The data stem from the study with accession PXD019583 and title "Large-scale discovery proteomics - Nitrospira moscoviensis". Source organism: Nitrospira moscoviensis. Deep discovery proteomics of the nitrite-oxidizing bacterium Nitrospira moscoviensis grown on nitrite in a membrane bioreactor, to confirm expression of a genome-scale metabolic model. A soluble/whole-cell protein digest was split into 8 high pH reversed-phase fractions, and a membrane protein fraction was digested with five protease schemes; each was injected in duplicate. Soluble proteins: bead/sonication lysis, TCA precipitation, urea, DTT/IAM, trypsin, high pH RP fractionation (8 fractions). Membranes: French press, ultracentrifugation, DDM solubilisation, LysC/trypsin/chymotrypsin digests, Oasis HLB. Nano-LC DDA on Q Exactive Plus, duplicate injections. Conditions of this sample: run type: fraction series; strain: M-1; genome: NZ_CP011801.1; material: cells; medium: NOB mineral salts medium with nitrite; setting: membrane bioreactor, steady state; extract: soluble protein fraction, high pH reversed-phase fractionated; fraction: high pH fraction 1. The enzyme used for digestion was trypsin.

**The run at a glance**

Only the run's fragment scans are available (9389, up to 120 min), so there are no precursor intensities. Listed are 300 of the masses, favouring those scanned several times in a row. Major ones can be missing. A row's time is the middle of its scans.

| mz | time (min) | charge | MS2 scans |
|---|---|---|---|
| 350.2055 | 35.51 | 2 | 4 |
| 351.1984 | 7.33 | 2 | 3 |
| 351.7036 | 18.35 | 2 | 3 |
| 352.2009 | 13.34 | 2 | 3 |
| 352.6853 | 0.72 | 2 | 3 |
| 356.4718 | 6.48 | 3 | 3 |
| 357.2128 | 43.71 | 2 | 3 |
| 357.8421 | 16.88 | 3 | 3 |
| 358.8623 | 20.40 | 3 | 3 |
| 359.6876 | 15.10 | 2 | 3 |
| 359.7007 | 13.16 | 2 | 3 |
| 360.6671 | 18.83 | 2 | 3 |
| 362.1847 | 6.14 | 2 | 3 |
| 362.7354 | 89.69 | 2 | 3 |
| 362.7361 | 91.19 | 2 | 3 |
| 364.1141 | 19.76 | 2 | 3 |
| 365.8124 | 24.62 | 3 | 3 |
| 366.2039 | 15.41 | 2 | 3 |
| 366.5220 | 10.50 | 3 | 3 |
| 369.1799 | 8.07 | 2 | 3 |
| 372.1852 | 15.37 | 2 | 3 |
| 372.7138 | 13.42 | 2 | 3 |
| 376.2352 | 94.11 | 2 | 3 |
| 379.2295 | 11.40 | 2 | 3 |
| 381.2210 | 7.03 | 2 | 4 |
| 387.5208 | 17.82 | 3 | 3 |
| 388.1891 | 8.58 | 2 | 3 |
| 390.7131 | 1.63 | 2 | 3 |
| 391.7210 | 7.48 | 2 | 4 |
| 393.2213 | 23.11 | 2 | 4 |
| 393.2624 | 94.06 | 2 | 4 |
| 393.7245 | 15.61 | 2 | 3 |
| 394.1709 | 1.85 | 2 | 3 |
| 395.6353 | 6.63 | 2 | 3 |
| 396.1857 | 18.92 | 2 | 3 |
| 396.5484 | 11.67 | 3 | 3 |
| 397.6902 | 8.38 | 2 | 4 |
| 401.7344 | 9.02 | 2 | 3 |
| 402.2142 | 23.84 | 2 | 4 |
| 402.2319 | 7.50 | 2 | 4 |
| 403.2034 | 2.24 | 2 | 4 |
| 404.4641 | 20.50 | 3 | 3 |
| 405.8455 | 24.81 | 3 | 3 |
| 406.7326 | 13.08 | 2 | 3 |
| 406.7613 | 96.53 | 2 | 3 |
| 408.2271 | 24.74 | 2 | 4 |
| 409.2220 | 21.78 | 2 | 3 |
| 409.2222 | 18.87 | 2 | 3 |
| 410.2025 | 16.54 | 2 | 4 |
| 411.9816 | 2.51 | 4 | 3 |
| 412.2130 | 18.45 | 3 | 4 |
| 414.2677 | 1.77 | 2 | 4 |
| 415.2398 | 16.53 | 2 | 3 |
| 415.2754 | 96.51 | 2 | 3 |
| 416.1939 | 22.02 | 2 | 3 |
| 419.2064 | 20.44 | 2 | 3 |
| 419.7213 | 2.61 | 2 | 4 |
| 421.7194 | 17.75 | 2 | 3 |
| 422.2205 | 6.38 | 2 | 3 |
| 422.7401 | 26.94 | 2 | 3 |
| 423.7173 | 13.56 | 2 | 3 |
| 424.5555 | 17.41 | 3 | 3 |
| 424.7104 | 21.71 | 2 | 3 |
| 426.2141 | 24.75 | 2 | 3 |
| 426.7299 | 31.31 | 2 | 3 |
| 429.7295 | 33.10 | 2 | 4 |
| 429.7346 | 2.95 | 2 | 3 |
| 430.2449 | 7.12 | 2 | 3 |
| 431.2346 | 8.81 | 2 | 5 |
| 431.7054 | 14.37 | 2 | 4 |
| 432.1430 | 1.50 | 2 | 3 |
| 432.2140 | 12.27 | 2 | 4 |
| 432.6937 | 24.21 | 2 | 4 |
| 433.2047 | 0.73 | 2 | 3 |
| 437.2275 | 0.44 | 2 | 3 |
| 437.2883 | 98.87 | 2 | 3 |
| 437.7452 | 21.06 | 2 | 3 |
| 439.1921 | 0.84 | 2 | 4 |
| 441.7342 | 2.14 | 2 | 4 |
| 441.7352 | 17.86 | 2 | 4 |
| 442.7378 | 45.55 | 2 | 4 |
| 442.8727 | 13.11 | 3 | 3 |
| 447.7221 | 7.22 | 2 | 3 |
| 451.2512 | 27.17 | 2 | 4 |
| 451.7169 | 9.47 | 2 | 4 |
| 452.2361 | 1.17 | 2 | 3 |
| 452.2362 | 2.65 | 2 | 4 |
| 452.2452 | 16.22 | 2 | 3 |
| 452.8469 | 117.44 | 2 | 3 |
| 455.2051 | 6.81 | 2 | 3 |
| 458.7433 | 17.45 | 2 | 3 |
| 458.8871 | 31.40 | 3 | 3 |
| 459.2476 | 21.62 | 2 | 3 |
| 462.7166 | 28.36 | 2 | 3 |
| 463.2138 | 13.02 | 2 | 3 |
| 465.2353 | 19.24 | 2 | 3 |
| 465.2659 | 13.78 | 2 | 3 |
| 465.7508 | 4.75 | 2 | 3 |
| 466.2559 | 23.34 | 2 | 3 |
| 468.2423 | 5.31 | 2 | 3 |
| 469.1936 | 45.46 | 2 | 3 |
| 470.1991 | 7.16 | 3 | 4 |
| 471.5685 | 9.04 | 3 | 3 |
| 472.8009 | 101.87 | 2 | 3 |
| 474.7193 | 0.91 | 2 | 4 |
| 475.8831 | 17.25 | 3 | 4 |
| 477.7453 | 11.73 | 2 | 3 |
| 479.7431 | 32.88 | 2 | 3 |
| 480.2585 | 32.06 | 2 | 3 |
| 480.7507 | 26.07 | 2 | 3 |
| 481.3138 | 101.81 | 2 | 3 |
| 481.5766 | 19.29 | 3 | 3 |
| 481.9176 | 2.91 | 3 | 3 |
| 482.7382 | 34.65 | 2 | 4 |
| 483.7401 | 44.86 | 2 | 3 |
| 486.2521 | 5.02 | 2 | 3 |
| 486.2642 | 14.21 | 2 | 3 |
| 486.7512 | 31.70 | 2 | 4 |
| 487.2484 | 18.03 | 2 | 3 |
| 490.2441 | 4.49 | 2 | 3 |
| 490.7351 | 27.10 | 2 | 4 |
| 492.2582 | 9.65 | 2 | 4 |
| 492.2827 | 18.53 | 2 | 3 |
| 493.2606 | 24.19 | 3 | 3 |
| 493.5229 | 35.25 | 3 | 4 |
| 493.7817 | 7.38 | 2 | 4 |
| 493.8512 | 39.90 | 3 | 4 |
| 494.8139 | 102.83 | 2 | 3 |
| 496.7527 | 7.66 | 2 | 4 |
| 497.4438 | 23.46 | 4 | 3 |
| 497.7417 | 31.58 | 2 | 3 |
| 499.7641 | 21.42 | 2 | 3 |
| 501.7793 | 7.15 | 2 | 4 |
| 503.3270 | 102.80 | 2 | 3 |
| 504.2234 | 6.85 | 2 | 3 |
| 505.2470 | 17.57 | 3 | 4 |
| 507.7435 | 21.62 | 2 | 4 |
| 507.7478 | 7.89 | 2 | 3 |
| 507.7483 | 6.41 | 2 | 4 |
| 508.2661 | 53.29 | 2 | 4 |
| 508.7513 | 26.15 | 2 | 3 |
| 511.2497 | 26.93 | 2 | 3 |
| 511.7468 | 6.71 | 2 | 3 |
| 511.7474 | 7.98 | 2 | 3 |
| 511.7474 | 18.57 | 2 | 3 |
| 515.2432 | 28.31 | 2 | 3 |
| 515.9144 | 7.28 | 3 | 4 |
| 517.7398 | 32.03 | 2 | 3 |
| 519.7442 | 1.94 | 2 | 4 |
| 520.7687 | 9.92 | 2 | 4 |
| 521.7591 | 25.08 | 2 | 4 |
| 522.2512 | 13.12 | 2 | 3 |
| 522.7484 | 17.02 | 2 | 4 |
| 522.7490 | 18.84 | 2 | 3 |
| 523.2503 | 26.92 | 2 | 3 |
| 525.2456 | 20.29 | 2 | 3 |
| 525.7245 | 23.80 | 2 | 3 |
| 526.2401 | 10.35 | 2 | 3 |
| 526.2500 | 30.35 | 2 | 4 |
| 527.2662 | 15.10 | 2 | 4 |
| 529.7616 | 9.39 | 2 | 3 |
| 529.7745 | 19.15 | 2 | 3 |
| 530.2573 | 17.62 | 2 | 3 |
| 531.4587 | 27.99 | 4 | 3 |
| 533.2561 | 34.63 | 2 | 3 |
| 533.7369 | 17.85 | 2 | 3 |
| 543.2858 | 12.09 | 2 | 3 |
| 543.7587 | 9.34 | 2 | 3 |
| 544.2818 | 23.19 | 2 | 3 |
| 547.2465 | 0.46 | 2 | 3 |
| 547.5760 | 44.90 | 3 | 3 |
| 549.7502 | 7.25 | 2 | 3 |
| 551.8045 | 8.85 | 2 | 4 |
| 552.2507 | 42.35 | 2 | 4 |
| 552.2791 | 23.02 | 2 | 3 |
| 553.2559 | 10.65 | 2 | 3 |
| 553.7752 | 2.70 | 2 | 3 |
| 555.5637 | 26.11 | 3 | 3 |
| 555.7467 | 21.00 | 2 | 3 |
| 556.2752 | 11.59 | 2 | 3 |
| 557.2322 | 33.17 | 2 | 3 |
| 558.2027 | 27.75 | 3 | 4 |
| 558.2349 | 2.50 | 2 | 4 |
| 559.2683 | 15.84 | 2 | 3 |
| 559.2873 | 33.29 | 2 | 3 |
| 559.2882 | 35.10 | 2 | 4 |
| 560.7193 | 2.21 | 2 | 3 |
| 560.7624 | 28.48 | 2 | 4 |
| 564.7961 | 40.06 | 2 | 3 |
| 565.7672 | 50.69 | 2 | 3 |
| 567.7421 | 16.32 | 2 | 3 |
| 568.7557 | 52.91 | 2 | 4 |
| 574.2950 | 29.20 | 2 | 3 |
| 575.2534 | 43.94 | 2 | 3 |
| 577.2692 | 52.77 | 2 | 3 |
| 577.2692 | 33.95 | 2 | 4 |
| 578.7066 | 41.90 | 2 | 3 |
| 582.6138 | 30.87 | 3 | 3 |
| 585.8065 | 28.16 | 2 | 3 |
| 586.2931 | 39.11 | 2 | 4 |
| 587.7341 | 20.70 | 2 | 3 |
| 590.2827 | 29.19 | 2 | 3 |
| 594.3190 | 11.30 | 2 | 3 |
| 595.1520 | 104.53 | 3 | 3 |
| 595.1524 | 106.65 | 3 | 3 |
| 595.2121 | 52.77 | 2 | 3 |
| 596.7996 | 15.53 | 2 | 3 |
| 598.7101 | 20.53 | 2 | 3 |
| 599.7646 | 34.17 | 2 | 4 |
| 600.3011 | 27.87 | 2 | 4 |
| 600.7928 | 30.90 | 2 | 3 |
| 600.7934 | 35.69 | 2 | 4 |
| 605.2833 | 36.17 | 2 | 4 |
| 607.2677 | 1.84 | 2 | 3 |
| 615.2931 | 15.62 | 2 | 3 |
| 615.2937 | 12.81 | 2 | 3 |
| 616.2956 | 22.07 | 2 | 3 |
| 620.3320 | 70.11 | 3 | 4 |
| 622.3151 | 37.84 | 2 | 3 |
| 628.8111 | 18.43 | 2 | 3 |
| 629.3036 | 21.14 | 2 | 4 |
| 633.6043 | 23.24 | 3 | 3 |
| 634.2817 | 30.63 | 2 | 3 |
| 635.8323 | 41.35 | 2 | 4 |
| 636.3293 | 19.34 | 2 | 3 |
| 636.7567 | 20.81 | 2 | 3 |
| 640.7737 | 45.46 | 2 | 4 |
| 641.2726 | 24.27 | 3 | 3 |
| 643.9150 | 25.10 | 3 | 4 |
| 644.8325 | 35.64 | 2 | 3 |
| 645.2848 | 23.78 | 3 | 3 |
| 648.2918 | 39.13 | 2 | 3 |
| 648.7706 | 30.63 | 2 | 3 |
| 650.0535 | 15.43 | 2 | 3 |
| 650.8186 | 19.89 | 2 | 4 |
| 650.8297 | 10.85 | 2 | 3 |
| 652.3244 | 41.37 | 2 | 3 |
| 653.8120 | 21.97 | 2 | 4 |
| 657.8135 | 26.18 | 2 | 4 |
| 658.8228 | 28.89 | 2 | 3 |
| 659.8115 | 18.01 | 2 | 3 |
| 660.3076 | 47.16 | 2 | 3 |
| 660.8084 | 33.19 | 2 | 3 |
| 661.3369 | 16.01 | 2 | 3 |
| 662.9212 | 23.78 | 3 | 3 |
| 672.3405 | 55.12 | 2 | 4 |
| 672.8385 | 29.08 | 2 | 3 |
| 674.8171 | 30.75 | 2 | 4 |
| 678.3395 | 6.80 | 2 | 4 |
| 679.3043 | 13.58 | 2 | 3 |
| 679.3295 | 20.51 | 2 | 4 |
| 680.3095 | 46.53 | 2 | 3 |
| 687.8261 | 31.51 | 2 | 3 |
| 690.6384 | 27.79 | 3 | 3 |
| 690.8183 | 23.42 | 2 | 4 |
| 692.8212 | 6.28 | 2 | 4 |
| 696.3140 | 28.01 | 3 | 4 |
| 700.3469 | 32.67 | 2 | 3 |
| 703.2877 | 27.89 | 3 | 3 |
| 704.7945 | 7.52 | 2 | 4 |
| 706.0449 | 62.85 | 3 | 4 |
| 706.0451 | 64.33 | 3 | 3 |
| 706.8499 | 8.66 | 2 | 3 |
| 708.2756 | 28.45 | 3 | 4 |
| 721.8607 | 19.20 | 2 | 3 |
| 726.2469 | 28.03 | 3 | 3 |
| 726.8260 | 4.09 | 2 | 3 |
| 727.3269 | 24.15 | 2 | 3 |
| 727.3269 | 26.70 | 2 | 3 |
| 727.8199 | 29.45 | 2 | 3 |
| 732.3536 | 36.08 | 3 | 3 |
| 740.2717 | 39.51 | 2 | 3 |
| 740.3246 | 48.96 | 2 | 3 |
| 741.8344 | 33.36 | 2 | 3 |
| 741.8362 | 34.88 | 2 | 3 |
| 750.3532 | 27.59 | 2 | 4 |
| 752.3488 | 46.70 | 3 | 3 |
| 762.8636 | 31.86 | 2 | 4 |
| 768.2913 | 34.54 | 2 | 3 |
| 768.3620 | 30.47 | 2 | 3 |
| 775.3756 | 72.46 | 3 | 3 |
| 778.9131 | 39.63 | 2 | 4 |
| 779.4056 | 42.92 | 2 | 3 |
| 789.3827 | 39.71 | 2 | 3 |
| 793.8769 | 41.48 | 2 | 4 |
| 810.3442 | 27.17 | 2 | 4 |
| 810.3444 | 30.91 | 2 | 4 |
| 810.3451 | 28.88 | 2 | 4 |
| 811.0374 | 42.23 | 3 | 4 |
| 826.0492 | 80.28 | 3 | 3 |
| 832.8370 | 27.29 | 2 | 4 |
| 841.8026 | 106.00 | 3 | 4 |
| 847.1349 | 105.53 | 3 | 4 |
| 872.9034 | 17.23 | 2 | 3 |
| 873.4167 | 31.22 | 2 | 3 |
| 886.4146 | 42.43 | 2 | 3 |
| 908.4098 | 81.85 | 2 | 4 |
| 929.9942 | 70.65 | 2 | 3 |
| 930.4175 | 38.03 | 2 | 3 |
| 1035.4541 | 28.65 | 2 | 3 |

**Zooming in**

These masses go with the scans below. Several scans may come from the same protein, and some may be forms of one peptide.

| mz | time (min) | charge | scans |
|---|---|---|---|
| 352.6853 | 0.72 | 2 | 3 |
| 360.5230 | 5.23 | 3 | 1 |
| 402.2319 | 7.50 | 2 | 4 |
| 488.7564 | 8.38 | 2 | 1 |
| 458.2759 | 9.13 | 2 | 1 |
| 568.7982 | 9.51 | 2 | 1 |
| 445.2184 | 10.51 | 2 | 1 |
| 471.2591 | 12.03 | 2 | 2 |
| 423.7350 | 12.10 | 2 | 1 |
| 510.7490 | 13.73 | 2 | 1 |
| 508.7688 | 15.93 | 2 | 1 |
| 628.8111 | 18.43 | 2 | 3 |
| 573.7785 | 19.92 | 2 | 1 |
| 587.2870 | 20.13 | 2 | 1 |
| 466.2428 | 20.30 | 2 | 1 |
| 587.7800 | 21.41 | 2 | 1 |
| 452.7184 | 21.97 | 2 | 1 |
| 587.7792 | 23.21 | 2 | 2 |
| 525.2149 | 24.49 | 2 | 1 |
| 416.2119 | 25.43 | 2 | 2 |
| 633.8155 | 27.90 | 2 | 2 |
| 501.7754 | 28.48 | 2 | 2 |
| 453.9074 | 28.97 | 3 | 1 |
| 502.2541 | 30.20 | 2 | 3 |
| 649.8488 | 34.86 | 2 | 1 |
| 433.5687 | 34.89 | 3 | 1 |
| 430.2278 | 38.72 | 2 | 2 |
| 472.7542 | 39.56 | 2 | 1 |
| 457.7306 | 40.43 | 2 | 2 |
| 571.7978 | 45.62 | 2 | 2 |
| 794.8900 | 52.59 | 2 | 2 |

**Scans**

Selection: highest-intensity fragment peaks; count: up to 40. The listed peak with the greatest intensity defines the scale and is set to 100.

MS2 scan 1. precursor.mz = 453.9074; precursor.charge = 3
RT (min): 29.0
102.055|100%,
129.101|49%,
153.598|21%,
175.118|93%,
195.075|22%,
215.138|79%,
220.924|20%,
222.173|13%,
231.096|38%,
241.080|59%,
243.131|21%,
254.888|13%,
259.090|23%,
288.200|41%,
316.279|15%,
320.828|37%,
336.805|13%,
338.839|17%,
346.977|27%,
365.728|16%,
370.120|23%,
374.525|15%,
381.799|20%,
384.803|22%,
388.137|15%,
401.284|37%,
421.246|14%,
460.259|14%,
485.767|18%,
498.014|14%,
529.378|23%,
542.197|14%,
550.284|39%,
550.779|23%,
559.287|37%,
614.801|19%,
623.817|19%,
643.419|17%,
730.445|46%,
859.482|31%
First choice: LEEEESNKLLR [0.99]
Source protein: Negative regulator of genetic competence ClpC/MecB (clpC, A0A0K2GD33)
Assignments:
y1	175.118
y2	288.200
y3	401.284
y4	529.378
y5	643.419
y6	730.445
y6++	365.728
y7	859.482
y9++	559.287
y10++	623.817
b2	243.131
y7-H2O++	421.246
y8-H2O++	485.767
y9-H2O++	550.284
y9-NH3++	550.779
y10-H2O++	614.801
a2	215.138
internal EE-CO	231.096
internal EE-H2O	241.080
internal EE	259.090
imm(E)	102.055

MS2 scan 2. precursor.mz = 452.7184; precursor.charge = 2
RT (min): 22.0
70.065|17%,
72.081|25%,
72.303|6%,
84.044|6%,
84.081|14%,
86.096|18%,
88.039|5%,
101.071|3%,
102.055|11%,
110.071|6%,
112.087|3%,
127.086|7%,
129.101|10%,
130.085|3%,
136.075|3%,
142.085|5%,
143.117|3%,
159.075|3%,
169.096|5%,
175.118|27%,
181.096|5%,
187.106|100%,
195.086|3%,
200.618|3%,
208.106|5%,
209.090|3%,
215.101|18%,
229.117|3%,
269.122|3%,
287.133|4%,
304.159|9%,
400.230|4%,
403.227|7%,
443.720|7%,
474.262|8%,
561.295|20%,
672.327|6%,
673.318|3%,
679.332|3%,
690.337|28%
First choice: DVESAVER [0.99]
Source protein: Uncharacterized protein (NITMOv2_0683, A0A0K2G8D9)
Assignments:
y1	175.118
y2	304.159
y3	403.227
y4	474.262
y5	561.295
y6	690.337
b2	215.101
y2-NH3	287.133
y6-H2O	672.327
a1	88.039
a2	187.106
internal SA	159.075
internal VE	229.117
imm(V)	72.081
imm(E-H2O)	84.044
imm(E)	102.055
imm(R-NH3)	112.087

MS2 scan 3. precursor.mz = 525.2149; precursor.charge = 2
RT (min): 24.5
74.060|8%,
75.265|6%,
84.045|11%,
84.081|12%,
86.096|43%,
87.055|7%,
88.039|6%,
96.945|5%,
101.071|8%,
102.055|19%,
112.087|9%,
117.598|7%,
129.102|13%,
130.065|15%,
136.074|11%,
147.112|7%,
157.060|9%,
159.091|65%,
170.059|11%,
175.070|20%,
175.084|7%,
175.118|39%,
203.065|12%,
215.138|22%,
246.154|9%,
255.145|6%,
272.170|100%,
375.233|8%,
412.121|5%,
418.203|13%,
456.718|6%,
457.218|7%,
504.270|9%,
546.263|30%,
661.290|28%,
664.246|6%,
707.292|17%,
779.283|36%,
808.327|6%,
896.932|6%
First choice: DSWDQGDRA [0.90]
Source protein: Putative RNA polymerase sigma factor, sigma-24-like protein (NITMOv2_2457, A0A0K2GD37)
Assignments:
y2	246.154
y4	418.203
y5	546.263
y6	661.290
b2	203.065
a1	88.039
a2	175.070
internal QGDR	457.218
imm(Q-NH3)	84.045
imm(Q)	101.071
imm(R-NH3)	112.087
imm(W)	159.091

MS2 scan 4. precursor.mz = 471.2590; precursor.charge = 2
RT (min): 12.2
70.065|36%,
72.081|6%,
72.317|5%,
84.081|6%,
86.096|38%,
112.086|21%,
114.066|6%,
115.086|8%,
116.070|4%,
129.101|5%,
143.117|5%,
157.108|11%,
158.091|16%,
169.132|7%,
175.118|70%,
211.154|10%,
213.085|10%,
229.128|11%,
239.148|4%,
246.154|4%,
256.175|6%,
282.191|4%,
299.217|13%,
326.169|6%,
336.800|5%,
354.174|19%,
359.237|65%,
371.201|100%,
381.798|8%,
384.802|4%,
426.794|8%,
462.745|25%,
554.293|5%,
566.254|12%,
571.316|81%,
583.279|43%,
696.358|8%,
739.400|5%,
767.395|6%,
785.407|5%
First choice: RVDPDIAR [0.99]
Source protein: Putative Outer membrane protein TolC (NITMOv2_2412, A0A0K2GDZ7)
Assignments:
y1	175.118
y2	246.154
y3	359.237
y5	571.316
y7	785.407
b2	256.175
b3	371.201
b5	583.279
b6	696.358
b7	767.395
y1-H2O	157.108
y1-NH3	158.091
y2-NH3	229.128
y5-NH3	554.293
b2-NH3	239.148
b3-NH3	354.174
b5-NH3	566.254
a7	739.400
precursor-NH3++	462.745
internal DP	213.085
internal PDI	326.169
imm(P)	70.065
imm(V)	72.081
imm(L/I)	86.096
imm(R-NH3)	112.086

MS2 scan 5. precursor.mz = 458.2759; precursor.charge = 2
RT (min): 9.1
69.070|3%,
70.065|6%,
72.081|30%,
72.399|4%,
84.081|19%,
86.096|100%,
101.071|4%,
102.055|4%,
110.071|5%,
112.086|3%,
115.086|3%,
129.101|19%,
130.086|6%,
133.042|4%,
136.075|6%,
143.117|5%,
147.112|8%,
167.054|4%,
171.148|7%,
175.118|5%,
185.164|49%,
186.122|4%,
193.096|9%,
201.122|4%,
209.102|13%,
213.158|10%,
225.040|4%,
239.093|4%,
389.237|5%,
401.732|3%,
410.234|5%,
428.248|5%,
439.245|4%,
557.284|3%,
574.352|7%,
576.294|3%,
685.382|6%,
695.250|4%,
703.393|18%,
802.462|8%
First choice: IVEGKLEK [0.90]
Source protein: Elongation factor Ts (tsf, A0A0K2GC36)
Assignments:
y1	147.112
y3	389.237
y5	574.352
y6	703.393
y7	802.462
y7++	401.732
b2	213.158
y1-H2O	129.101
y1-NH3	130.086
y6-H2O	685.382
a2	185.164
internal GK	186.122
internal EGKL	428.248
imm(V)	72.081
imm(K-NH3)	84.081
imm(L/I)	86.096
imm(E)	102.055

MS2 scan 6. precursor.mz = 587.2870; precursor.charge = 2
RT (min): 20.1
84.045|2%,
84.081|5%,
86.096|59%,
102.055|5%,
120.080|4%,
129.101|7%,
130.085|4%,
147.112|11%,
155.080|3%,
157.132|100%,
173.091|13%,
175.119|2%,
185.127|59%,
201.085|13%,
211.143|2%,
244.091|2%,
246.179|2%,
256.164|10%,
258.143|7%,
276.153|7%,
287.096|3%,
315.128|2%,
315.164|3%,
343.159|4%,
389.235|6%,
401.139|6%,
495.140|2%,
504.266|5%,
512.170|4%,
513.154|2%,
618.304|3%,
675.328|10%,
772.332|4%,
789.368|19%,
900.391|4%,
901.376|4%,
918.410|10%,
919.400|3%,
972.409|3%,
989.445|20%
First choice: ALAENGNDIEK [0.99]
Source protein: Elongation factor Ts (tsf, A0A0K2GC36)
Assignments:
y1	147.112
y2	276.153
y3	389.235
y4	504.266
y5	618.304
y6	675.328
y7	789.368
y8	918.410
y9	989.445
b2	185.127
b3	256.164
y1-H2O	129.101
y1-NH3	130.085
y2-H2O	258.143
y8-H2O	900.391
y8-NH3	901.376
a2	157.132
internal AE-CO	173.091
internal AE	201.085
internal EN	244.091
internal GND	287.096
internal AEN	315.128
internal NDI	343.159
internal NGND	401.139
imm(E-H2O)	84.045
imm(K-NH3)	84.081
imm(L/I)	86.096
imm(E)	102.055

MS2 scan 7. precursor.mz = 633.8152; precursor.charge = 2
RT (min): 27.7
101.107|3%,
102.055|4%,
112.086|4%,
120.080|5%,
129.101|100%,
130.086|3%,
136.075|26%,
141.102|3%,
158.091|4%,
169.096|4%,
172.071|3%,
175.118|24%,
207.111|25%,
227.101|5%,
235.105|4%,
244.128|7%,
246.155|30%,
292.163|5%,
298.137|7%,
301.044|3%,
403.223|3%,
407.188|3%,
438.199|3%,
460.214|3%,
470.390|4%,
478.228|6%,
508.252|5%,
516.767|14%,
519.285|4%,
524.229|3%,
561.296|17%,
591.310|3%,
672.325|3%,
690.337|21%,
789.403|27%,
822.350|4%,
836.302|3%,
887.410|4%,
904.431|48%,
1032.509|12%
Compared with scan 2, the neutral mass is about 362.19 Da heavier. Shared peaks include that scan's y1, y3, y5 and y6.
First choice: AYKDVESAVER [0.99]
Source protein: Uncharacterized protein (NITMOv2_0683, A0A0K2G8D9)
Assignments:
y1	175.118
y3	403.223
y5	561.296
y6	690.337
y7	789.403
y8	904.431
y9++	516.767
b2	235.105
b4	478.228
y1-NH3	158.091
y6-H2O	672.325
y8-NH3	887.410
y9-NH3++	508.252
b4-H2O	460.214
a2	207.111
internal KD	244.128
internal YK	292.163
internal YKD	407.188
imm(K)	101.107
imm(E)	102.055
imm(R-NH3)	112.086
imm(Y)	136.075

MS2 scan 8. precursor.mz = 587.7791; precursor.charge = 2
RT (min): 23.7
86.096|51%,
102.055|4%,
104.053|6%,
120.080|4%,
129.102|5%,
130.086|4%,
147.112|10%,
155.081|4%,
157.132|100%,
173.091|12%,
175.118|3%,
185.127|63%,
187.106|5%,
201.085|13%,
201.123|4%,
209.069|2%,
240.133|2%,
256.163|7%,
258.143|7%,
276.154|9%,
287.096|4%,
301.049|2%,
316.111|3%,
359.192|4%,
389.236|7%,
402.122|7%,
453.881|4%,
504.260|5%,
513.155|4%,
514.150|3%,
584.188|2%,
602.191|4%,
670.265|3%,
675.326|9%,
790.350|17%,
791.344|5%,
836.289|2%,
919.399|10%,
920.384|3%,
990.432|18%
Compared with scan 6, this peptide measures about 0.98 Da heavier. The peaks in common include scan 6's b2, b3, y1, y2, y3, y4 and y6. Shifted by that mass: scan 6's y7 to 790.350, y8 to 919.399, y9 to 990.432.
First choice: ALAEN(deam)GNDIEK [0.99]
Source protein: Elongation factor Ts (tsf, A0A0K2GC36)
Assignments:
y1	147.112
y2	276.154
y3	389.236
y4	504.260
y6	675.326
y7	790.350
y8	919.399
y9	990.432
b2	185.127
b3	256.163
y1-H2O	129.102
y1-NH3	130.086
y2-H2O	258.143
a2	157.132
internal AE-CO	173.091
internal AE	201.085
internal N(deam)GN	287.096
internal AEN(deam)	316.111
internal N(deam)GND	402.122
imm(L/I)	86.096
imm(E)	102.055

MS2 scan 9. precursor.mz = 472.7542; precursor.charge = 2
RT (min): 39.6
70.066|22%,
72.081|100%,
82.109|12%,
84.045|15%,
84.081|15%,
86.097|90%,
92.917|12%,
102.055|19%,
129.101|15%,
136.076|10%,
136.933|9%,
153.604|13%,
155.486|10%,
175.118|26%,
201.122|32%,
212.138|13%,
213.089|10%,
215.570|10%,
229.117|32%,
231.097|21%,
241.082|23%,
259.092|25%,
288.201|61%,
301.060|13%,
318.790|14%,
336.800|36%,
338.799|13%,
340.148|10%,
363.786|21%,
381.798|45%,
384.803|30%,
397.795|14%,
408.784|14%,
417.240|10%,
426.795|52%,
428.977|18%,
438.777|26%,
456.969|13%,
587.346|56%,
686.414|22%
First choice: EEVLGELR [0.99]
Source protein: Negative regulator of genetic competence ClpC/MecB (clpC, A0A0K2GD33)
Assignments:
y1	175.118
y2	288.201
y3	417.240
y5	587.346
y6	686.414
b2	259.092
b2-H2O	241.082
b3-H2O	340.148
a1	102.055
a2	231.097
internal EV-CO	201.122
internal EV	229.117
imm(V)	72.081
imm(E-H2O)	84.045
imm(L/I)	86.097

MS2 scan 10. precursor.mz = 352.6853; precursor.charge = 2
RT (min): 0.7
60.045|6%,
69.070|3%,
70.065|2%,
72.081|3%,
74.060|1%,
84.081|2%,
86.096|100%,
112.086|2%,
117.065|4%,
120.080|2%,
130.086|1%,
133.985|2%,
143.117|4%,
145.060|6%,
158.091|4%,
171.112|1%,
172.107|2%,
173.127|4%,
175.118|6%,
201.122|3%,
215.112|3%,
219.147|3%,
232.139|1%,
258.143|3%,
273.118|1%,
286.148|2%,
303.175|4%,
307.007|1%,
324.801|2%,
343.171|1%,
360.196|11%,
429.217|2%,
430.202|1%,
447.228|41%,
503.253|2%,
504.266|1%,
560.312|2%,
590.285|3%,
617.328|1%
First choice: SGISGAGR [0.99]
Source protein: N-acetyl-gamma-glutamyl-phosphate reductase (argC, A0A0K2GB54)
Assignments:
y1	175.118
y2	232.139
y3	303.175
y4	360.196
y5	447.228
y6	560.312
y7	617.328
b2	145.060
b3	258.143
y1-NH3	158.091
y2-NH3	215.112
y3-NH3	286.148
y4-NH3	343.171
y5-H2O	429.217
y5-NH3	430.202
a1	60.045
a2	117.065
internal GI-CO	143.117
internal GI	171.112
internal IS-CO	173.127
internal IS	201.122
internal SGAG	273.118
imm(L/I)	86.096
imm(R-NH3)	112.086

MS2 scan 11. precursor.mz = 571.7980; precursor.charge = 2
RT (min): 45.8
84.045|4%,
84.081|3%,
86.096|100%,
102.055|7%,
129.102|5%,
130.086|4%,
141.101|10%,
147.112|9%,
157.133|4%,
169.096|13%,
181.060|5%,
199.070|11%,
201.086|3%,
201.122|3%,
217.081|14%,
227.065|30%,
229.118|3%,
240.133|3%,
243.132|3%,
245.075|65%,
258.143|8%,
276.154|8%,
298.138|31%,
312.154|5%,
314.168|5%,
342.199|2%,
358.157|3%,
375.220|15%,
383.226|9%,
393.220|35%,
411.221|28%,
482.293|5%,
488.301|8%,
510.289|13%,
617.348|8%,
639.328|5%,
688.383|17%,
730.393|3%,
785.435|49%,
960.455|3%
First choice: EDIPAEIVEK [0.99]
Source protein: Elongation factor Ts (tsf, A0A0K2GC36)
Assignments:
y1	147.112
y2	276.154
y3	375.220
y4	488.301
y5	617.348
y6	688.383
y7	785.435
y7++	393.220
b2	245.075
b3	358.157
y1-H2O	129.102
y1-NH3	130.086
y2-H2O	258.143
b2-H2O	227.065
a1	102.055
a2	217.081
internal PA-CO	141.101
internal PA	169.096
internal AE	201.086
internal DI-CO	201.122
internal DI	229.118
internal EI	243.132
internal PAE	298.138
internal AEI	314.168
internal EIV	342.199
internal IPAE	411.221
internal PAEIV	510.289
internal PAEIVE	639.328
imm(E-H2O)	84.045
imm(K-NH3)	84.081
imm(L/I)	86.096

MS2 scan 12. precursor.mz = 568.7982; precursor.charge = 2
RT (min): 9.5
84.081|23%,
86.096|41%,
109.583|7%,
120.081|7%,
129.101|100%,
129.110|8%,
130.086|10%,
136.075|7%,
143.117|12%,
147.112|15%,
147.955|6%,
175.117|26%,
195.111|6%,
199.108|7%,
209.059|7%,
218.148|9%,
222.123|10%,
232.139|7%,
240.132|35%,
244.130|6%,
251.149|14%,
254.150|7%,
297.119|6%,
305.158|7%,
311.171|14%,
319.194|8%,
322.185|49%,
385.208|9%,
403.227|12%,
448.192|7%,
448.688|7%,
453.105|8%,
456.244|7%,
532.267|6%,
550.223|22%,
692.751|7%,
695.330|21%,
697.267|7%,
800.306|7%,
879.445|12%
First choice: EKAIYEGQAK [0.99]
Source protein: Elongation factor Ts (tsf, A0A0K2GC36)
Assignments:
y1	147.112
y2	218.148
y4	403.227
y5	532.267
y6	695.330
y8	879.445
y1-H2O	129.101
y1-NH3	130.086
b2-H2O	240.132
b3-H2O	311.171
imm(K-NH3)	84.081
imm(L/I)	86.096
imm(Y)	136.075

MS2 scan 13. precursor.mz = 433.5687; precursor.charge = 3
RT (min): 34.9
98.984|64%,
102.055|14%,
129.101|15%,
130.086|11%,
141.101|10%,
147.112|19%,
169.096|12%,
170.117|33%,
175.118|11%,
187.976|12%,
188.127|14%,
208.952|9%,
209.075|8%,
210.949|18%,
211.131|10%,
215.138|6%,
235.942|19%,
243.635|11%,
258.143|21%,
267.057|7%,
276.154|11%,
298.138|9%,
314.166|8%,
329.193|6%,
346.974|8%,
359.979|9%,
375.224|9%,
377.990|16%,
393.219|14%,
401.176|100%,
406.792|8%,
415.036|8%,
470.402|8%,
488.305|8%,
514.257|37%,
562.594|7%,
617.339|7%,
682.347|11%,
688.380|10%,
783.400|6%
Against scan 11, this peptide measures about 156.10 Da heavier. Recurring here: scan 11's y1, y2, y3, y4, y5, y6 and y7++. Shifted by that mass: scan 11's b2 to 401.176 (b3 here), b3 to 514.257 (b4 here).
First choice: REDIPAEIVEK [0.99]
Source protein: Elongation factor Ts (tsf, A0A0K2GC36)
Assignments:
y1	147.112
y2	276.154
y3	375.224
y4	488.305
y5	617.339
y6	688.380
y7++	393.219
b3	401.176
b4	514.257
b6	682.347
y1-H2O	129.101
y1-NH3	130.086
y2-H2O	258.143
internal PA-CO	141.101
internal PA	169.096
internal PAE	298.138
internal AEI	314.166
imm(E)	102.055

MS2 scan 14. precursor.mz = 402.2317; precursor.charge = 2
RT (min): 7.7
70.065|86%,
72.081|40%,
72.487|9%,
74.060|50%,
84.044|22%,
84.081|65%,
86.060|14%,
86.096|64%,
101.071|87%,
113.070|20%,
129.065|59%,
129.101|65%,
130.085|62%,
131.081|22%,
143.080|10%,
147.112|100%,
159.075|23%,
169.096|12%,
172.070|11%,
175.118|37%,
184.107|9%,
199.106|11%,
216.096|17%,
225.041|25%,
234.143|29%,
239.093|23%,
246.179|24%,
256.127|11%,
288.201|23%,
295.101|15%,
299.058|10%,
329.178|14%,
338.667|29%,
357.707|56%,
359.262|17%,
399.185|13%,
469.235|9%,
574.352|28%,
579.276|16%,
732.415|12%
First choice: AGTSQLVK [0.99]
Source protein: Elongation factor Ts (tsf, A0A0K2GC36)
Assignments:
y1	147.112
y2	246.179
y3	359.262
y5	574.352
y7	732.415
b2	129.065
y1-H2O	129.101
y1-NH3	130.085
y7-H2O++	357.707
a2	101.071
internal GT-CO	131.081
internal GT	159.075
internal SQ	216.096
internal SQL	329.178
imm(V)	72.081
imm(T)	74.060
imm(Q-NH3)	84.044
imm(K-NH3)	84.081
imm(L/I)	86.096

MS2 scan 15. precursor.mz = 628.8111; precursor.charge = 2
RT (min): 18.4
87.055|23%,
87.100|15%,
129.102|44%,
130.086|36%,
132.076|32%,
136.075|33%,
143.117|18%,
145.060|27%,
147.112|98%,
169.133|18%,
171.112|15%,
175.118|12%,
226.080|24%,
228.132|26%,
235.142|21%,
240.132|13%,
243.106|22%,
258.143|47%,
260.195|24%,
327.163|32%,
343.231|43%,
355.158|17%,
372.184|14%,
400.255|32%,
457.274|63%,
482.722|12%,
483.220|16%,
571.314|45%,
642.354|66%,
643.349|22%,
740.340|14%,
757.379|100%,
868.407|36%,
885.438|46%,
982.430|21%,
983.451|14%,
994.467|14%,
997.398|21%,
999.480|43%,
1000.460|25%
First choice: SGLNQDANGGPVK [0.99]
Source protein: Uncharacterized protein (NITMOv2_2235, A0A0K2GCG4)
Assignments:
y1	147.112
y3	343.231
y4	400.255
y5	457.274
y6	571.314
y7	642.354
y8	757.379
y9	885.438
y10	999.480
b2	145.060
b3	258.143
b4	372.184
y1-H2O	129.102
y1-NH3	130.086
y9-NH3	868.407
b3-H2O	240.132
b4-NH3	355.158
b5-NH3	483.220
internal GL-CO	143.117
internal GL	171.112
internal LN	228.132
internal NQ	243.106
imm(N)	87.055

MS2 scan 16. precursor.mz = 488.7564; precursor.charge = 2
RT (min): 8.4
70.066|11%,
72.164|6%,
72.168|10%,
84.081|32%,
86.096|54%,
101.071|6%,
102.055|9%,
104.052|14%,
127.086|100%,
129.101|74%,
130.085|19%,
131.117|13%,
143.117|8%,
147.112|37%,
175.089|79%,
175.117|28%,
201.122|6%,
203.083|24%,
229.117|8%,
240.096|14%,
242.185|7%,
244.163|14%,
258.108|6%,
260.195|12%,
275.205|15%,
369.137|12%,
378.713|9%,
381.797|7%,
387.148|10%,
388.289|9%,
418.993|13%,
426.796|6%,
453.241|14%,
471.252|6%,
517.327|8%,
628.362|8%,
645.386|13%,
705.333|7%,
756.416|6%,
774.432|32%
First choice: AMEQELKK [0.99]
Source protein: Negative regulator of genetic competence ClpC/MecB (clpC, A0A0K2GD33)
Assignments:
y1	147.112
y2	275.205
y3	388.289
y4	517.327
y5	645.386
y6	774.432
y7++	453.241
b2	203.083
y1-H2O	129.101
y1-NH3	130.085
y5-NH3	628.362
y6-H2O	756.416
y6-H2O++	378.713
a2	175.089
internal EQ-H2O	240.096
internal LK	242.185
internal EQ	258.108
internal EQE-H2O	369.137
internal EQE	387.148
imm(K-NH3)	84.081
imm(L/I)	86.096
imm(Q)	101.071
imm(E)	102.055
imm(M)	104.052

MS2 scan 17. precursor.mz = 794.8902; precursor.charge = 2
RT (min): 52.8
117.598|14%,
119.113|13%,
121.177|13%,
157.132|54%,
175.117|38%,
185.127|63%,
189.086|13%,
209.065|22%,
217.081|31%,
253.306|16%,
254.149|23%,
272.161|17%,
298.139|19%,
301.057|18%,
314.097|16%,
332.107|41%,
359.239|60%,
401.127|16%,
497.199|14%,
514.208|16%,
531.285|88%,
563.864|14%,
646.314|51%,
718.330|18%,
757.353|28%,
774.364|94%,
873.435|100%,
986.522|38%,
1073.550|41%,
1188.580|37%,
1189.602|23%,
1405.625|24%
First choice: IASEDSLVQDGDAIR [0.99]
Source protein: MoaD/ThiS family protein (NITMOv2_4344, A0A0K2GIE7)
Assignments:
y1	175.117
y3	359.239
y5	531.285
y6	646.314
y7	774.364
y8	873.435
y9	986.522
y10	1073.550
y11	1188.580
b2	185.127
b3	272.161
y7-NH3	757.353
b3-H2O	254.149
a2	157.132
internal SE-CO	189.086
internal SE	217.081
internal SED-H2O	314.097
internal SED	332.107

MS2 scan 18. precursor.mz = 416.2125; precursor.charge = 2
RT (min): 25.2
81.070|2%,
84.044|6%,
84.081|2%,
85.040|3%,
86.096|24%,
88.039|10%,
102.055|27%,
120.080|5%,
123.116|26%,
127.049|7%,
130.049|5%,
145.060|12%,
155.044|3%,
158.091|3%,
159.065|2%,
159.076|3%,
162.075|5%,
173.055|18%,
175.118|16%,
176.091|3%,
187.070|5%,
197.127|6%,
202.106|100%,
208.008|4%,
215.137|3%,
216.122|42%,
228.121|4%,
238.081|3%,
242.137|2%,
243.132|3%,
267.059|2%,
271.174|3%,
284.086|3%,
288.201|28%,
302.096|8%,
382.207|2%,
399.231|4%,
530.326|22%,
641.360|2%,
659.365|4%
First choice: DGEIEIR [0.95]
Source protein: YCII-related domain-containing protein (NITMOv2_0432, A0A0K2G7D6)
Assignments:
y1	175.118
y2	288.201
y4	530.326
y5	659.365
b2	173.055
b3	302.096
y1-NH3	158.091
y2-NH3	271.174
y3-H2O	399.231
y5-H2O	641.360
b2-H2O	155.044
b3-H2O	284.086
a1	88.039
a2	145.060
imm(E-H2O)	84.044
imm(L/I)	86.096
imm(E)	102.055

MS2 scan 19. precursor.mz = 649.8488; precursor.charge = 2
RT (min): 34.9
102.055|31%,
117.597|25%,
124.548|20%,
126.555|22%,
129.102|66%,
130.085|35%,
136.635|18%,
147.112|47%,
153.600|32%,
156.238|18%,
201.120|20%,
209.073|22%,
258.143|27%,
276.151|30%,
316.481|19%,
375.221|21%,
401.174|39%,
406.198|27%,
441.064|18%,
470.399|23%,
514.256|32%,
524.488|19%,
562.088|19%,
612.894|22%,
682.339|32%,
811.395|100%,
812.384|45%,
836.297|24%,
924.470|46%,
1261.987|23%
Same neutral mass as scan 13, in a different charge state and at about the same time. Shared peaks include that scan's b3, b4, b6, y1, y2 and y3.
First choice: REDIPAEIVEK [0.99]
Source protein: Elongation factor Ts (tsf, A0A0K2GC36)
Assignments:
y1	147.112
y2	276.151
y3	375.221
b3	401.174
b4	514.256
b6	682.339
b7	811.395
b7++	406.198
b8	924.470
y1-H2O	129.102
y1-NH3	130.085
y2-H2O	258.143
imm(E)	102.055

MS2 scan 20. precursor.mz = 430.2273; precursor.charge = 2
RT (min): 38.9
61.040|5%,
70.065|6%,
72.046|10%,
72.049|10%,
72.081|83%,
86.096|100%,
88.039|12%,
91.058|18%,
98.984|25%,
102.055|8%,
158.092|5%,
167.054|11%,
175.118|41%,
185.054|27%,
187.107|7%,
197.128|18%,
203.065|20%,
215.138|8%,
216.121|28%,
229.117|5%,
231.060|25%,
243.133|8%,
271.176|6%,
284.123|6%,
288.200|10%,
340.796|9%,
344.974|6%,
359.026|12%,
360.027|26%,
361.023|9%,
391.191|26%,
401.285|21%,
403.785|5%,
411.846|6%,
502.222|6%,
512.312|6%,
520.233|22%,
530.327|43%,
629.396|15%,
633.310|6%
First choice: DDVELLR [0.99]
Source protein: Bacterioferritin (bfrA, A0A0K2G9N6)
Assignments:
y1	175.118
y2	288.200
y3	401.285
y4	530.327
y5	629.396
b2	231.060
y1-NH3	158.092
y2-NH3	271.176
y4-H2O	512.312
a1	88.039
a2	203.065
internal EL-CO	215.138
internal VE	229.117
internal EL	243.133
imm(V)	72.081
imm(L/I)	86.096
imm(E)	102.055

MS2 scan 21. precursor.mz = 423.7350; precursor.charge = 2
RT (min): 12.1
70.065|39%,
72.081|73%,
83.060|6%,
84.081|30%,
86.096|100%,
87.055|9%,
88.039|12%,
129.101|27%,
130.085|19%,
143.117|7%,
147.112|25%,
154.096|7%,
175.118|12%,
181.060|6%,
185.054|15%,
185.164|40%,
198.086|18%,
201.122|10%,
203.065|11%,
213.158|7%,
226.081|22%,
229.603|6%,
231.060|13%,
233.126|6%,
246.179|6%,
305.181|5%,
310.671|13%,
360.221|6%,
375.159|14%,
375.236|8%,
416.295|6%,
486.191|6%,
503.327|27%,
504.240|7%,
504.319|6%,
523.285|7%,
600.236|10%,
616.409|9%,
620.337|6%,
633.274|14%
First choice: DDLSLRK [0.65]
Source protein: Bifunctional protein PyrR (pyrR, A0A0K2GFJ4), if the peptide is right
Assignments:
y1	147.112
y3	416.295
y4	503.327
y5	616.409
b2	231.060
y1-H2O	129.101
y1-NH3	130.085
a1	88.039
a2	203.065
imm(K-NH3)	84.081
imm(L/I)	86.096

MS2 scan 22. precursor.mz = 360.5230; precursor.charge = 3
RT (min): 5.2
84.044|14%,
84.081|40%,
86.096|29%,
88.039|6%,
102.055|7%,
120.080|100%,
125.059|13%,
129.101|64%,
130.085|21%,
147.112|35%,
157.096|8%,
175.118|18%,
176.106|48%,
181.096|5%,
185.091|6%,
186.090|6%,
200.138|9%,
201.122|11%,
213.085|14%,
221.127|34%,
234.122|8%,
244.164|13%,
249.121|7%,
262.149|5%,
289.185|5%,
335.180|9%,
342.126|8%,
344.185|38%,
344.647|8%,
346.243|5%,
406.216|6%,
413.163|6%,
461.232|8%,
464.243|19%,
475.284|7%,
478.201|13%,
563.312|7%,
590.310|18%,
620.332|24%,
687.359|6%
First choice: unknown

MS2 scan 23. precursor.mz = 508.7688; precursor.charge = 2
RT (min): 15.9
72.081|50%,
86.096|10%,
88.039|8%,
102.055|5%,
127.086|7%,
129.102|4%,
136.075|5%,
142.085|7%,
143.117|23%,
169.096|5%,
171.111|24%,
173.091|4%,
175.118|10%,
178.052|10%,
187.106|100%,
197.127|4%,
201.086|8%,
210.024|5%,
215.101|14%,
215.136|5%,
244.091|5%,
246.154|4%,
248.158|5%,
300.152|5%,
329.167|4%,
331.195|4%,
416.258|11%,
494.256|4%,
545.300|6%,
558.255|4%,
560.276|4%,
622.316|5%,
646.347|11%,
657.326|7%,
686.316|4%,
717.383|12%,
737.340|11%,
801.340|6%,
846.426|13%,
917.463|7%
First choice: VAEATEAVAR [0.99]
Source protein: Deoxyribose-phosphate aldolase (deoC, A0A0K2GE71)
Assignments:
y1	175.118
y2	246.154
y4	416.258
y5	545.300
y6	646.347
y7	717.383
y8	846.426
y9	917.463
b2	171.111
b3	300.152
a2	143.117
imm(V)	72.081
imm(E)	102.055

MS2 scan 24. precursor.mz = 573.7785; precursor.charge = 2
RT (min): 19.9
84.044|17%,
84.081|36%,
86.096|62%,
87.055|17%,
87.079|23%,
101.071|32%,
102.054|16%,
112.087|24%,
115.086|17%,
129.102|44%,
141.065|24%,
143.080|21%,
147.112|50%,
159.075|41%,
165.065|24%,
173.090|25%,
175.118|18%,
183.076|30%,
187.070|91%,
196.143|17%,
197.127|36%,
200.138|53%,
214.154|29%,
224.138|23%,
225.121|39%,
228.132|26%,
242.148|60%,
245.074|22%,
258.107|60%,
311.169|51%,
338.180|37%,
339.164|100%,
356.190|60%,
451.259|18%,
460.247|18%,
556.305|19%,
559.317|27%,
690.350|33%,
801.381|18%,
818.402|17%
First choice: GEAAQMVNQAK [0.99]
Source protein: Protein HflK (hflK, A0A0K2GI56)
Assignments:
y1	147.112
y4	460.247
y5	559.317
y6	690.350
b2	187.070
b3	258.107
y1-H2O	129.102
y2-H2O	200.138
y7-NH3	801.381
a2	159.075
imm(E-H2O)	84.044
imm(K-NH3)	84.081
imm(N)	87.055
imm(Q)	101.071
imm(E)	102.054

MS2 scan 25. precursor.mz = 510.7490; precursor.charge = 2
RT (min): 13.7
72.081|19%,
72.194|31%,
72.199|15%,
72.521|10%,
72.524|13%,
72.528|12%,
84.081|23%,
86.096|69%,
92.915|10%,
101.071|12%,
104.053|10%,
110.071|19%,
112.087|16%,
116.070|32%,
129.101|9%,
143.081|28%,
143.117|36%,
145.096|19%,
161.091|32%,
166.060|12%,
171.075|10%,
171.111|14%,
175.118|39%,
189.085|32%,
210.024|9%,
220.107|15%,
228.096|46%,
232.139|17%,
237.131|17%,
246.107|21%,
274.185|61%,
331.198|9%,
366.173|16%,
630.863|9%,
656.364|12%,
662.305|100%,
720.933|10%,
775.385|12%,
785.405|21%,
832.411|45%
First choice: STGIGEETAR [0.90]
Source protein: Putative ATP-dependent DNA helicase Lhr (NITMOv2_1042, A0A0K2G950)
Assignments:
y1	175.118
y6	662.305
y7	775.385
y8	832.411
b2	189.085
b3	246.107
b2-H2O	171.075
b3-H2O	228.096
a2	161.091
internal GI-CO	143.117
internal GI	171.111
imm(L/I)	86.096
imm(R-NH3)	112.087

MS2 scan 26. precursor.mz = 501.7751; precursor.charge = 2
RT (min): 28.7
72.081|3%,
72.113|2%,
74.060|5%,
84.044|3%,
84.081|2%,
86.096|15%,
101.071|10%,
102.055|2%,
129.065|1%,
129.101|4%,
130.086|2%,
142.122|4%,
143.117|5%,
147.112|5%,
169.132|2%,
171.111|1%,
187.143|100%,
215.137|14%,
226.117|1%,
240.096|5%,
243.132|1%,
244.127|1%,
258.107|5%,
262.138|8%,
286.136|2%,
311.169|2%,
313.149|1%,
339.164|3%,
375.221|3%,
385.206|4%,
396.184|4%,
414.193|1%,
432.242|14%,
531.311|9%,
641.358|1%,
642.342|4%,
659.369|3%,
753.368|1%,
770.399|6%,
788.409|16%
First choice: TIEQVGLDK [0.99]
Source protein: Bacterioferritin (bfrA, A0A0K2G9N6)
Assignments:
y1	147.112
y2	262.138
y3	375.221
y4	432.242
y5	531.311
y6	659.369
y7	788.409
b2	215.137
y1-H2O	129.101
y1-NH3	130.086
y2-H2O	244.127
y6-H2O	641.358
y6-NH3	642.342
y7-H2O	770.399
a1	74.060
a2	187.143
internal GL-CO	143.117
internal GL	171.111
internal EQ-H2O	240.096
internal IE	243.132
internal EQ	258.107
internal GLD	286.136
internal VGLD	385.206
internal EQVG	414.193
imm(V)	72.081
imm(E-H2O)	84.044
imm(K-NH3)	84.081
imm(L/I)	86.096
imm(Q)	101.071
imm(E)	102.055

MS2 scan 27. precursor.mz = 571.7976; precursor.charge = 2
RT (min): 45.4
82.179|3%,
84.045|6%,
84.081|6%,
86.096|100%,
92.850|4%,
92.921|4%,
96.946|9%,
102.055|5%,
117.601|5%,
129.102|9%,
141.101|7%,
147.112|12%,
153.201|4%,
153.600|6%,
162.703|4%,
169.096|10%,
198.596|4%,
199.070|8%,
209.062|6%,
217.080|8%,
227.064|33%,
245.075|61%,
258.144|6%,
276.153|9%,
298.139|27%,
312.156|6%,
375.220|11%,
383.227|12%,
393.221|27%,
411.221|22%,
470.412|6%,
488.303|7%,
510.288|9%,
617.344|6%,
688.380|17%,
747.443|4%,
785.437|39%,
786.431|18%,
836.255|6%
The same precursor as scan 11 and at about the same time. Shared peaks include that scan's y1, y2, y3, y4, y5, y6, y7 and y7++.
First choice: EDIPAEIVEK [0.99]
Source protein: Elongation factor Ts (tsf, A0A0K2GC36)
Assignments:
y1	147.112
y2	276.153
y3	375.220
y4	488.303
y5	617.344
y6	688.380
y7	785.437
y7++	393.221
b2	245.075
y1-H2O	129.102
y2-H2O	258.144
b2-H2O	227.064
a1	102.055
a2	217.080
internal PA-CO	141.101
internal PA	169.096
internal PAE	298.139
internal IPAE	411.221
internal PAEIV	510.288
imm(E-H2O)	84.045
imm(K-NH3)	84.081
imm(L/I)	86.096

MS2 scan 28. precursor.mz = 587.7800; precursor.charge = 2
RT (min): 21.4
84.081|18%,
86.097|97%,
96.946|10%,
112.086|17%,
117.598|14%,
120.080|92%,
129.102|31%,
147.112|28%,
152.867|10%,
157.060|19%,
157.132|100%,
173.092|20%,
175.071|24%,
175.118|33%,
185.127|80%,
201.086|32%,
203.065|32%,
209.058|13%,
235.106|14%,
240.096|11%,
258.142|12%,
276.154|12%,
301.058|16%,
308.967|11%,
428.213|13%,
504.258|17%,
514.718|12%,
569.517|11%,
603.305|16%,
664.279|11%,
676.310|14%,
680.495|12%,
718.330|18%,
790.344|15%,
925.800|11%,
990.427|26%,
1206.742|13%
Same precursor as scan 8, but 2 min earlier. A modification may sit on another residue here, which would move the fragments between the two sites. Recurring here: scan 8's b2, y1, y2, y4, y7 and y9.
First choice: ALAENGN(deam)DIEK [0.90]; ALAEN(deam)GNDIEK [0.05]
Positional isomers that this scan does not fully resolve.
Source protein: Elongation factor Ts (tsf, A0A0K2GC36)
Assignments, taking the likeliest candidate:
y1	147.112
y2	276.154
y4	504.258
y6	676.310
y7	790.344
y9	990.427
b2	185.127
y1-H2O	129.102
y2-H2O	258.142
a2	157.132
internal AE-CO	173.092
internal AE	201.086
internal LAEN	428.213
imm(K-NH3)	84.081
imm(L/I)	86.097

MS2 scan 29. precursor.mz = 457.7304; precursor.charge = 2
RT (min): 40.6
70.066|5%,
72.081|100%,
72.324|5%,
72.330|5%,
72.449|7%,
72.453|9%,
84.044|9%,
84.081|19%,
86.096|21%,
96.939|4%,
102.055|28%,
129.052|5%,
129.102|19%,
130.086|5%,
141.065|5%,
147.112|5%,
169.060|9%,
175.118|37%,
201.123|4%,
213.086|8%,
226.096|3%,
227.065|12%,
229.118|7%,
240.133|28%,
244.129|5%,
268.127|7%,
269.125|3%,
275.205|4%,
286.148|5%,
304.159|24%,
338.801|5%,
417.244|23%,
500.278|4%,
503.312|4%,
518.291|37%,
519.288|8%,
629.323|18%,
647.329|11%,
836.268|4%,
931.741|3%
First choice: (pyro)-QGVETLER [0.99]
Source protein: Ribonuclease G (rng, A0A0K2G8M1)
Assignments:
y1	175.118
y2	304.159
y3	417.244
y4	518.291
y5	647.329
b2	169.060
b3	268.127
y2-H2O	286.148
y4-H2O	500.278
y5-H2O	629.323
a1	84.044
a2	141.065
a3	240.133
internal VE-CO	201.123
internal VE	229.118
imm(V)	72.081
imm(L/I)	86.096
imm(E)	102.055

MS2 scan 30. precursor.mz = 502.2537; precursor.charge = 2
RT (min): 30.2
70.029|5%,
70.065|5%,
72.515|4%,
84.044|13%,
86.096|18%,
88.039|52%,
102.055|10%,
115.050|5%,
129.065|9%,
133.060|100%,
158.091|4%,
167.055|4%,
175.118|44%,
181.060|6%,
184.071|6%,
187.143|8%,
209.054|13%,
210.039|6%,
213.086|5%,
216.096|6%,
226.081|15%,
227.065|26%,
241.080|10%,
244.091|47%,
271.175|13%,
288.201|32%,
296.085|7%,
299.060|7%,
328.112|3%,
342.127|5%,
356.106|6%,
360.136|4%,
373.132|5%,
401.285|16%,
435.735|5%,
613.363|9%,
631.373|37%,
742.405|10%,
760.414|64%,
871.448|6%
First choice: DQEETILR [0.99]
Source protein: Ribonuclease G (rng, A0A0K2G8M1)
Assignments:
y1	175.118
y2	288.201
y3	401.285
y5	631.373
y6	760.414
b2	244.091
b3	373.132
y1-NH3	158.091
y2-NH3	271.175
y5-H2O	613.363
y6-H2O	742.405
y7-NH3	871.448
y7-H2O++	435.735
b2-H2O	226.081
b2-NH3	227.065
b3-NH3	356.106
a1	88.039
a2	216.096
internal EET-H2O	342.127
internal EET	360.136
imm(E-H2O)	84.044
imm(L/I)	86.096
imm(E)	102.055

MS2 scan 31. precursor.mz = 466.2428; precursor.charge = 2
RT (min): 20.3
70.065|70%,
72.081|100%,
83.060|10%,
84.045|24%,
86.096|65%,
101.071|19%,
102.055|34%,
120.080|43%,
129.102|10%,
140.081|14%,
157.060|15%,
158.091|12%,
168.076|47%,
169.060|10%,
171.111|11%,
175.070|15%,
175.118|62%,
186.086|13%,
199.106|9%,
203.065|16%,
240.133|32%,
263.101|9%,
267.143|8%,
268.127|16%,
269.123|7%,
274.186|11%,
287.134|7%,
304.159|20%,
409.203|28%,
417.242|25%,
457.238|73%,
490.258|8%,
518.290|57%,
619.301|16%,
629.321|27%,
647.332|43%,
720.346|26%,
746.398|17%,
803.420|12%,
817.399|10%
Against scan 29, the neutral mass is about 17.02 Da heavier. Recurring here: that scan's y1, y2, y3, y4 and y5. Shifted by that mass: scan 29's b2 to 186.086.
First choice: QGVETLER [0.99]
Source protein: Ribonuclease G (rng, A0A0K2G8M1)
Assignments:
y1	175.118
y2	304.159
y3	417.242
y4	518.290
y5	647.332
y6	746.398
y7	803.420
b2	186.086
y2-NH3	287.134
y5-H2O	629.321
b2-H2O	168.076
b2-NH3	169.060
b3-H2O	267.143
b3-NH3	268.127
a1	101.071
a2	158.091
precursor-H2O++	457.238
imm(V)	72.081
imm(E-H2O)	84.045
imm(L/I)	86.096
imm(E)	102.055

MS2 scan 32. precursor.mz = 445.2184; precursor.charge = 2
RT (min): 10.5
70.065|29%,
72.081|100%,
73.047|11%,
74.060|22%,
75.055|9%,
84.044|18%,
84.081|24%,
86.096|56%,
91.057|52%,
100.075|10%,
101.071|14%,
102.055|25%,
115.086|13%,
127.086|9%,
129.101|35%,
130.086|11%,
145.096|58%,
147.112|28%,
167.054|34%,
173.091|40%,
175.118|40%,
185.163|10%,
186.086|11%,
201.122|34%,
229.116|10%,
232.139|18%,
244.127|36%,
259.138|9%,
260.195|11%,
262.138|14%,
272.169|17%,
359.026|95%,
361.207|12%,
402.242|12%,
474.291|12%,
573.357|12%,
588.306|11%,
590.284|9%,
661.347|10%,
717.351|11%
First choice: TAEADLNR [0.99]
Source protein: Putative Outer membrane protein TolC (NITMOv2_2412, A0A0K2GDZ7)
Assignments:
y1	175.118
y3	402.242
y4++	259.138
y5	588.306
y6	717.351
b2	173.091
a1	74.060
a2	145.096
imm(E-H2O)	84.044
imm(L/I)	86.096
imm(E)	102.055

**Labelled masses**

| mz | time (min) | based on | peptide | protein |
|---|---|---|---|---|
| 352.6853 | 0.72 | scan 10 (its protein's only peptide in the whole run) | SGISGAGR | argC (rests on one peptide) |
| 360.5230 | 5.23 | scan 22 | unassigned | - |
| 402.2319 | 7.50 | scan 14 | AGTSQLVK | tsf |
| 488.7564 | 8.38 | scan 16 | AMEQELKK | clpC |
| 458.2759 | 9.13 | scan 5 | IVEGKLEK | tsf |
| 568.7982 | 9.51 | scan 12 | EKAIYEGQAK | tsf |
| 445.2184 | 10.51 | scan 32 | TAEADLNR | Putative Outer membrane protein TolC (A0A0K2GDZ7) |
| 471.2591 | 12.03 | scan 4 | RVDPDIAR | Putative Outer membrane protein TolC (A0A0K2GDZ7) |
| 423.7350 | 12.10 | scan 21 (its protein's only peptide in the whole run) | DDLSLRK (uncertain) | pyrR, if the peptide is right (rests on one peptide) |
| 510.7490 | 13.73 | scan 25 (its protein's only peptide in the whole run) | STGIGEETAR | Putative ATP-dependent DNA helicase Lhr (A0A0K2G950) (rests on one peptide) |
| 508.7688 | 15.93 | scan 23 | VAEATEAVAR | deoC |
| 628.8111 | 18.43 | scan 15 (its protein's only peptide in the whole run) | SGLNQDANGGPVK | Uncharacterized protein (A0A0K2GCG4) (rests on one peptide) |
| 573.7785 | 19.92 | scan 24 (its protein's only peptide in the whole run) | GEAAQMVNQAK | hflK (rests on one peptide) |
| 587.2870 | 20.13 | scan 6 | ALAENGNDIEK | tsf |
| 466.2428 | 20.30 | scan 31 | QGVETLER | rng |
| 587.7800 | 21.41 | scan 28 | ALAENGN(deam)DIEK (site uncertain) | tsf |
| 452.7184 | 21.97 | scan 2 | DVESAVER | Uncharacterized protein (A0A0K2G8D9) |
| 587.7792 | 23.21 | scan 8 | ALAEN(deam)GNDIEK | tsf |
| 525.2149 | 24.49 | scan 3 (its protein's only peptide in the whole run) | DSWDQGDRA | Putative RNA polymerase sigma factor, sigma-24-like protein (A0A0K2GD37) (rests on one peptide) |
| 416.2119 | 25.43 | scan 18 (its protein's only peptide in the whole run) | DGEIEIR | YCII-related domain-containing protein (A0A0K2G7D6) (rests on one peptide) |
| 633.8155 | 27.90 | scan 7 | AYKDVESAVER | Uncharacterized protein (A0A0K2G8D9) |
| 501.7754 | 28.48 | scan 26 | TIEQVGLDK | bfrA |
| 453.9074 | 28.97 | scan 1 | LEEEESNKLLR | clpC |
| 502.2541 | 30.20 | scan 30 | DQEETILR | rng |
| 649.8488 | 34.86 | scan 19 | REDIPAEIVEK | tsf |
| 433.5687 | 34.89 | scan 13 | REDIPAEIVEK | tsf |
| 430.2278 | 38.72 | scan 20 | DDVELLR | bfrA |
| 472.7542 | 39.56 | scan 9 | EEVLGELR | clpC |
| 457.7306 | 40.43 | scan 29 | (pyro)-QGVETLER | rng |
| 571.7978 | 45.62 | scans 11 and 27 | EDIPAEIVEK | tsf |
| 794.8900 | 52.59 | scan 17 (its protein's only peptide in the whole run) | IASEDSLVQDGDAIR | MoaD/ThiS family protein (A0A0K2GIE7) (rests on one peptide) |

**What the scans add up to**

- Scans 1, 9 and 16: 3 peptides of Negative regulator of genetic competence ClpC/MecB (clpC, A0A0K2GD33). These scans cover residues 412-419, 488-498 and 683-690 of its 808 residues.
- Scans 2 and 7: 2 peptides of Uncharacterized protein (NITMOv2_0683, A0A0K2G8D9). These scans cover residues 8-18 of its 82 residues.
- Scans 4 and 32: 2 peptides of Putative Outer membrane protein TolC (NITMOv2_2412, A0A0K2GDZ7). These scans cover residues 251-258 and 342-349 of its 442 residues.
- Scans 5, 6, 8, 11, 12, 13, 14, 19, 27 and 28: 6 peptides of Elongation factor Ts (tsf, A0A0K2GC36). These scans cover residues 2-9, 25-35, 111-131 and 143-150 of its 198 residues.
- Scans 20 and 26: 2 peptides of Bacterioferritin (bfrA, A0A0K2G9N6). These scans cover residues 96-102 and 140-148 of its 156 residues.
- Scans 29, 30 and 31: 2 peptides of Ribonuclease G (rng, A0A0K2G8M1). These scans cover residues 328-335 and 471-478 of its 502 residues.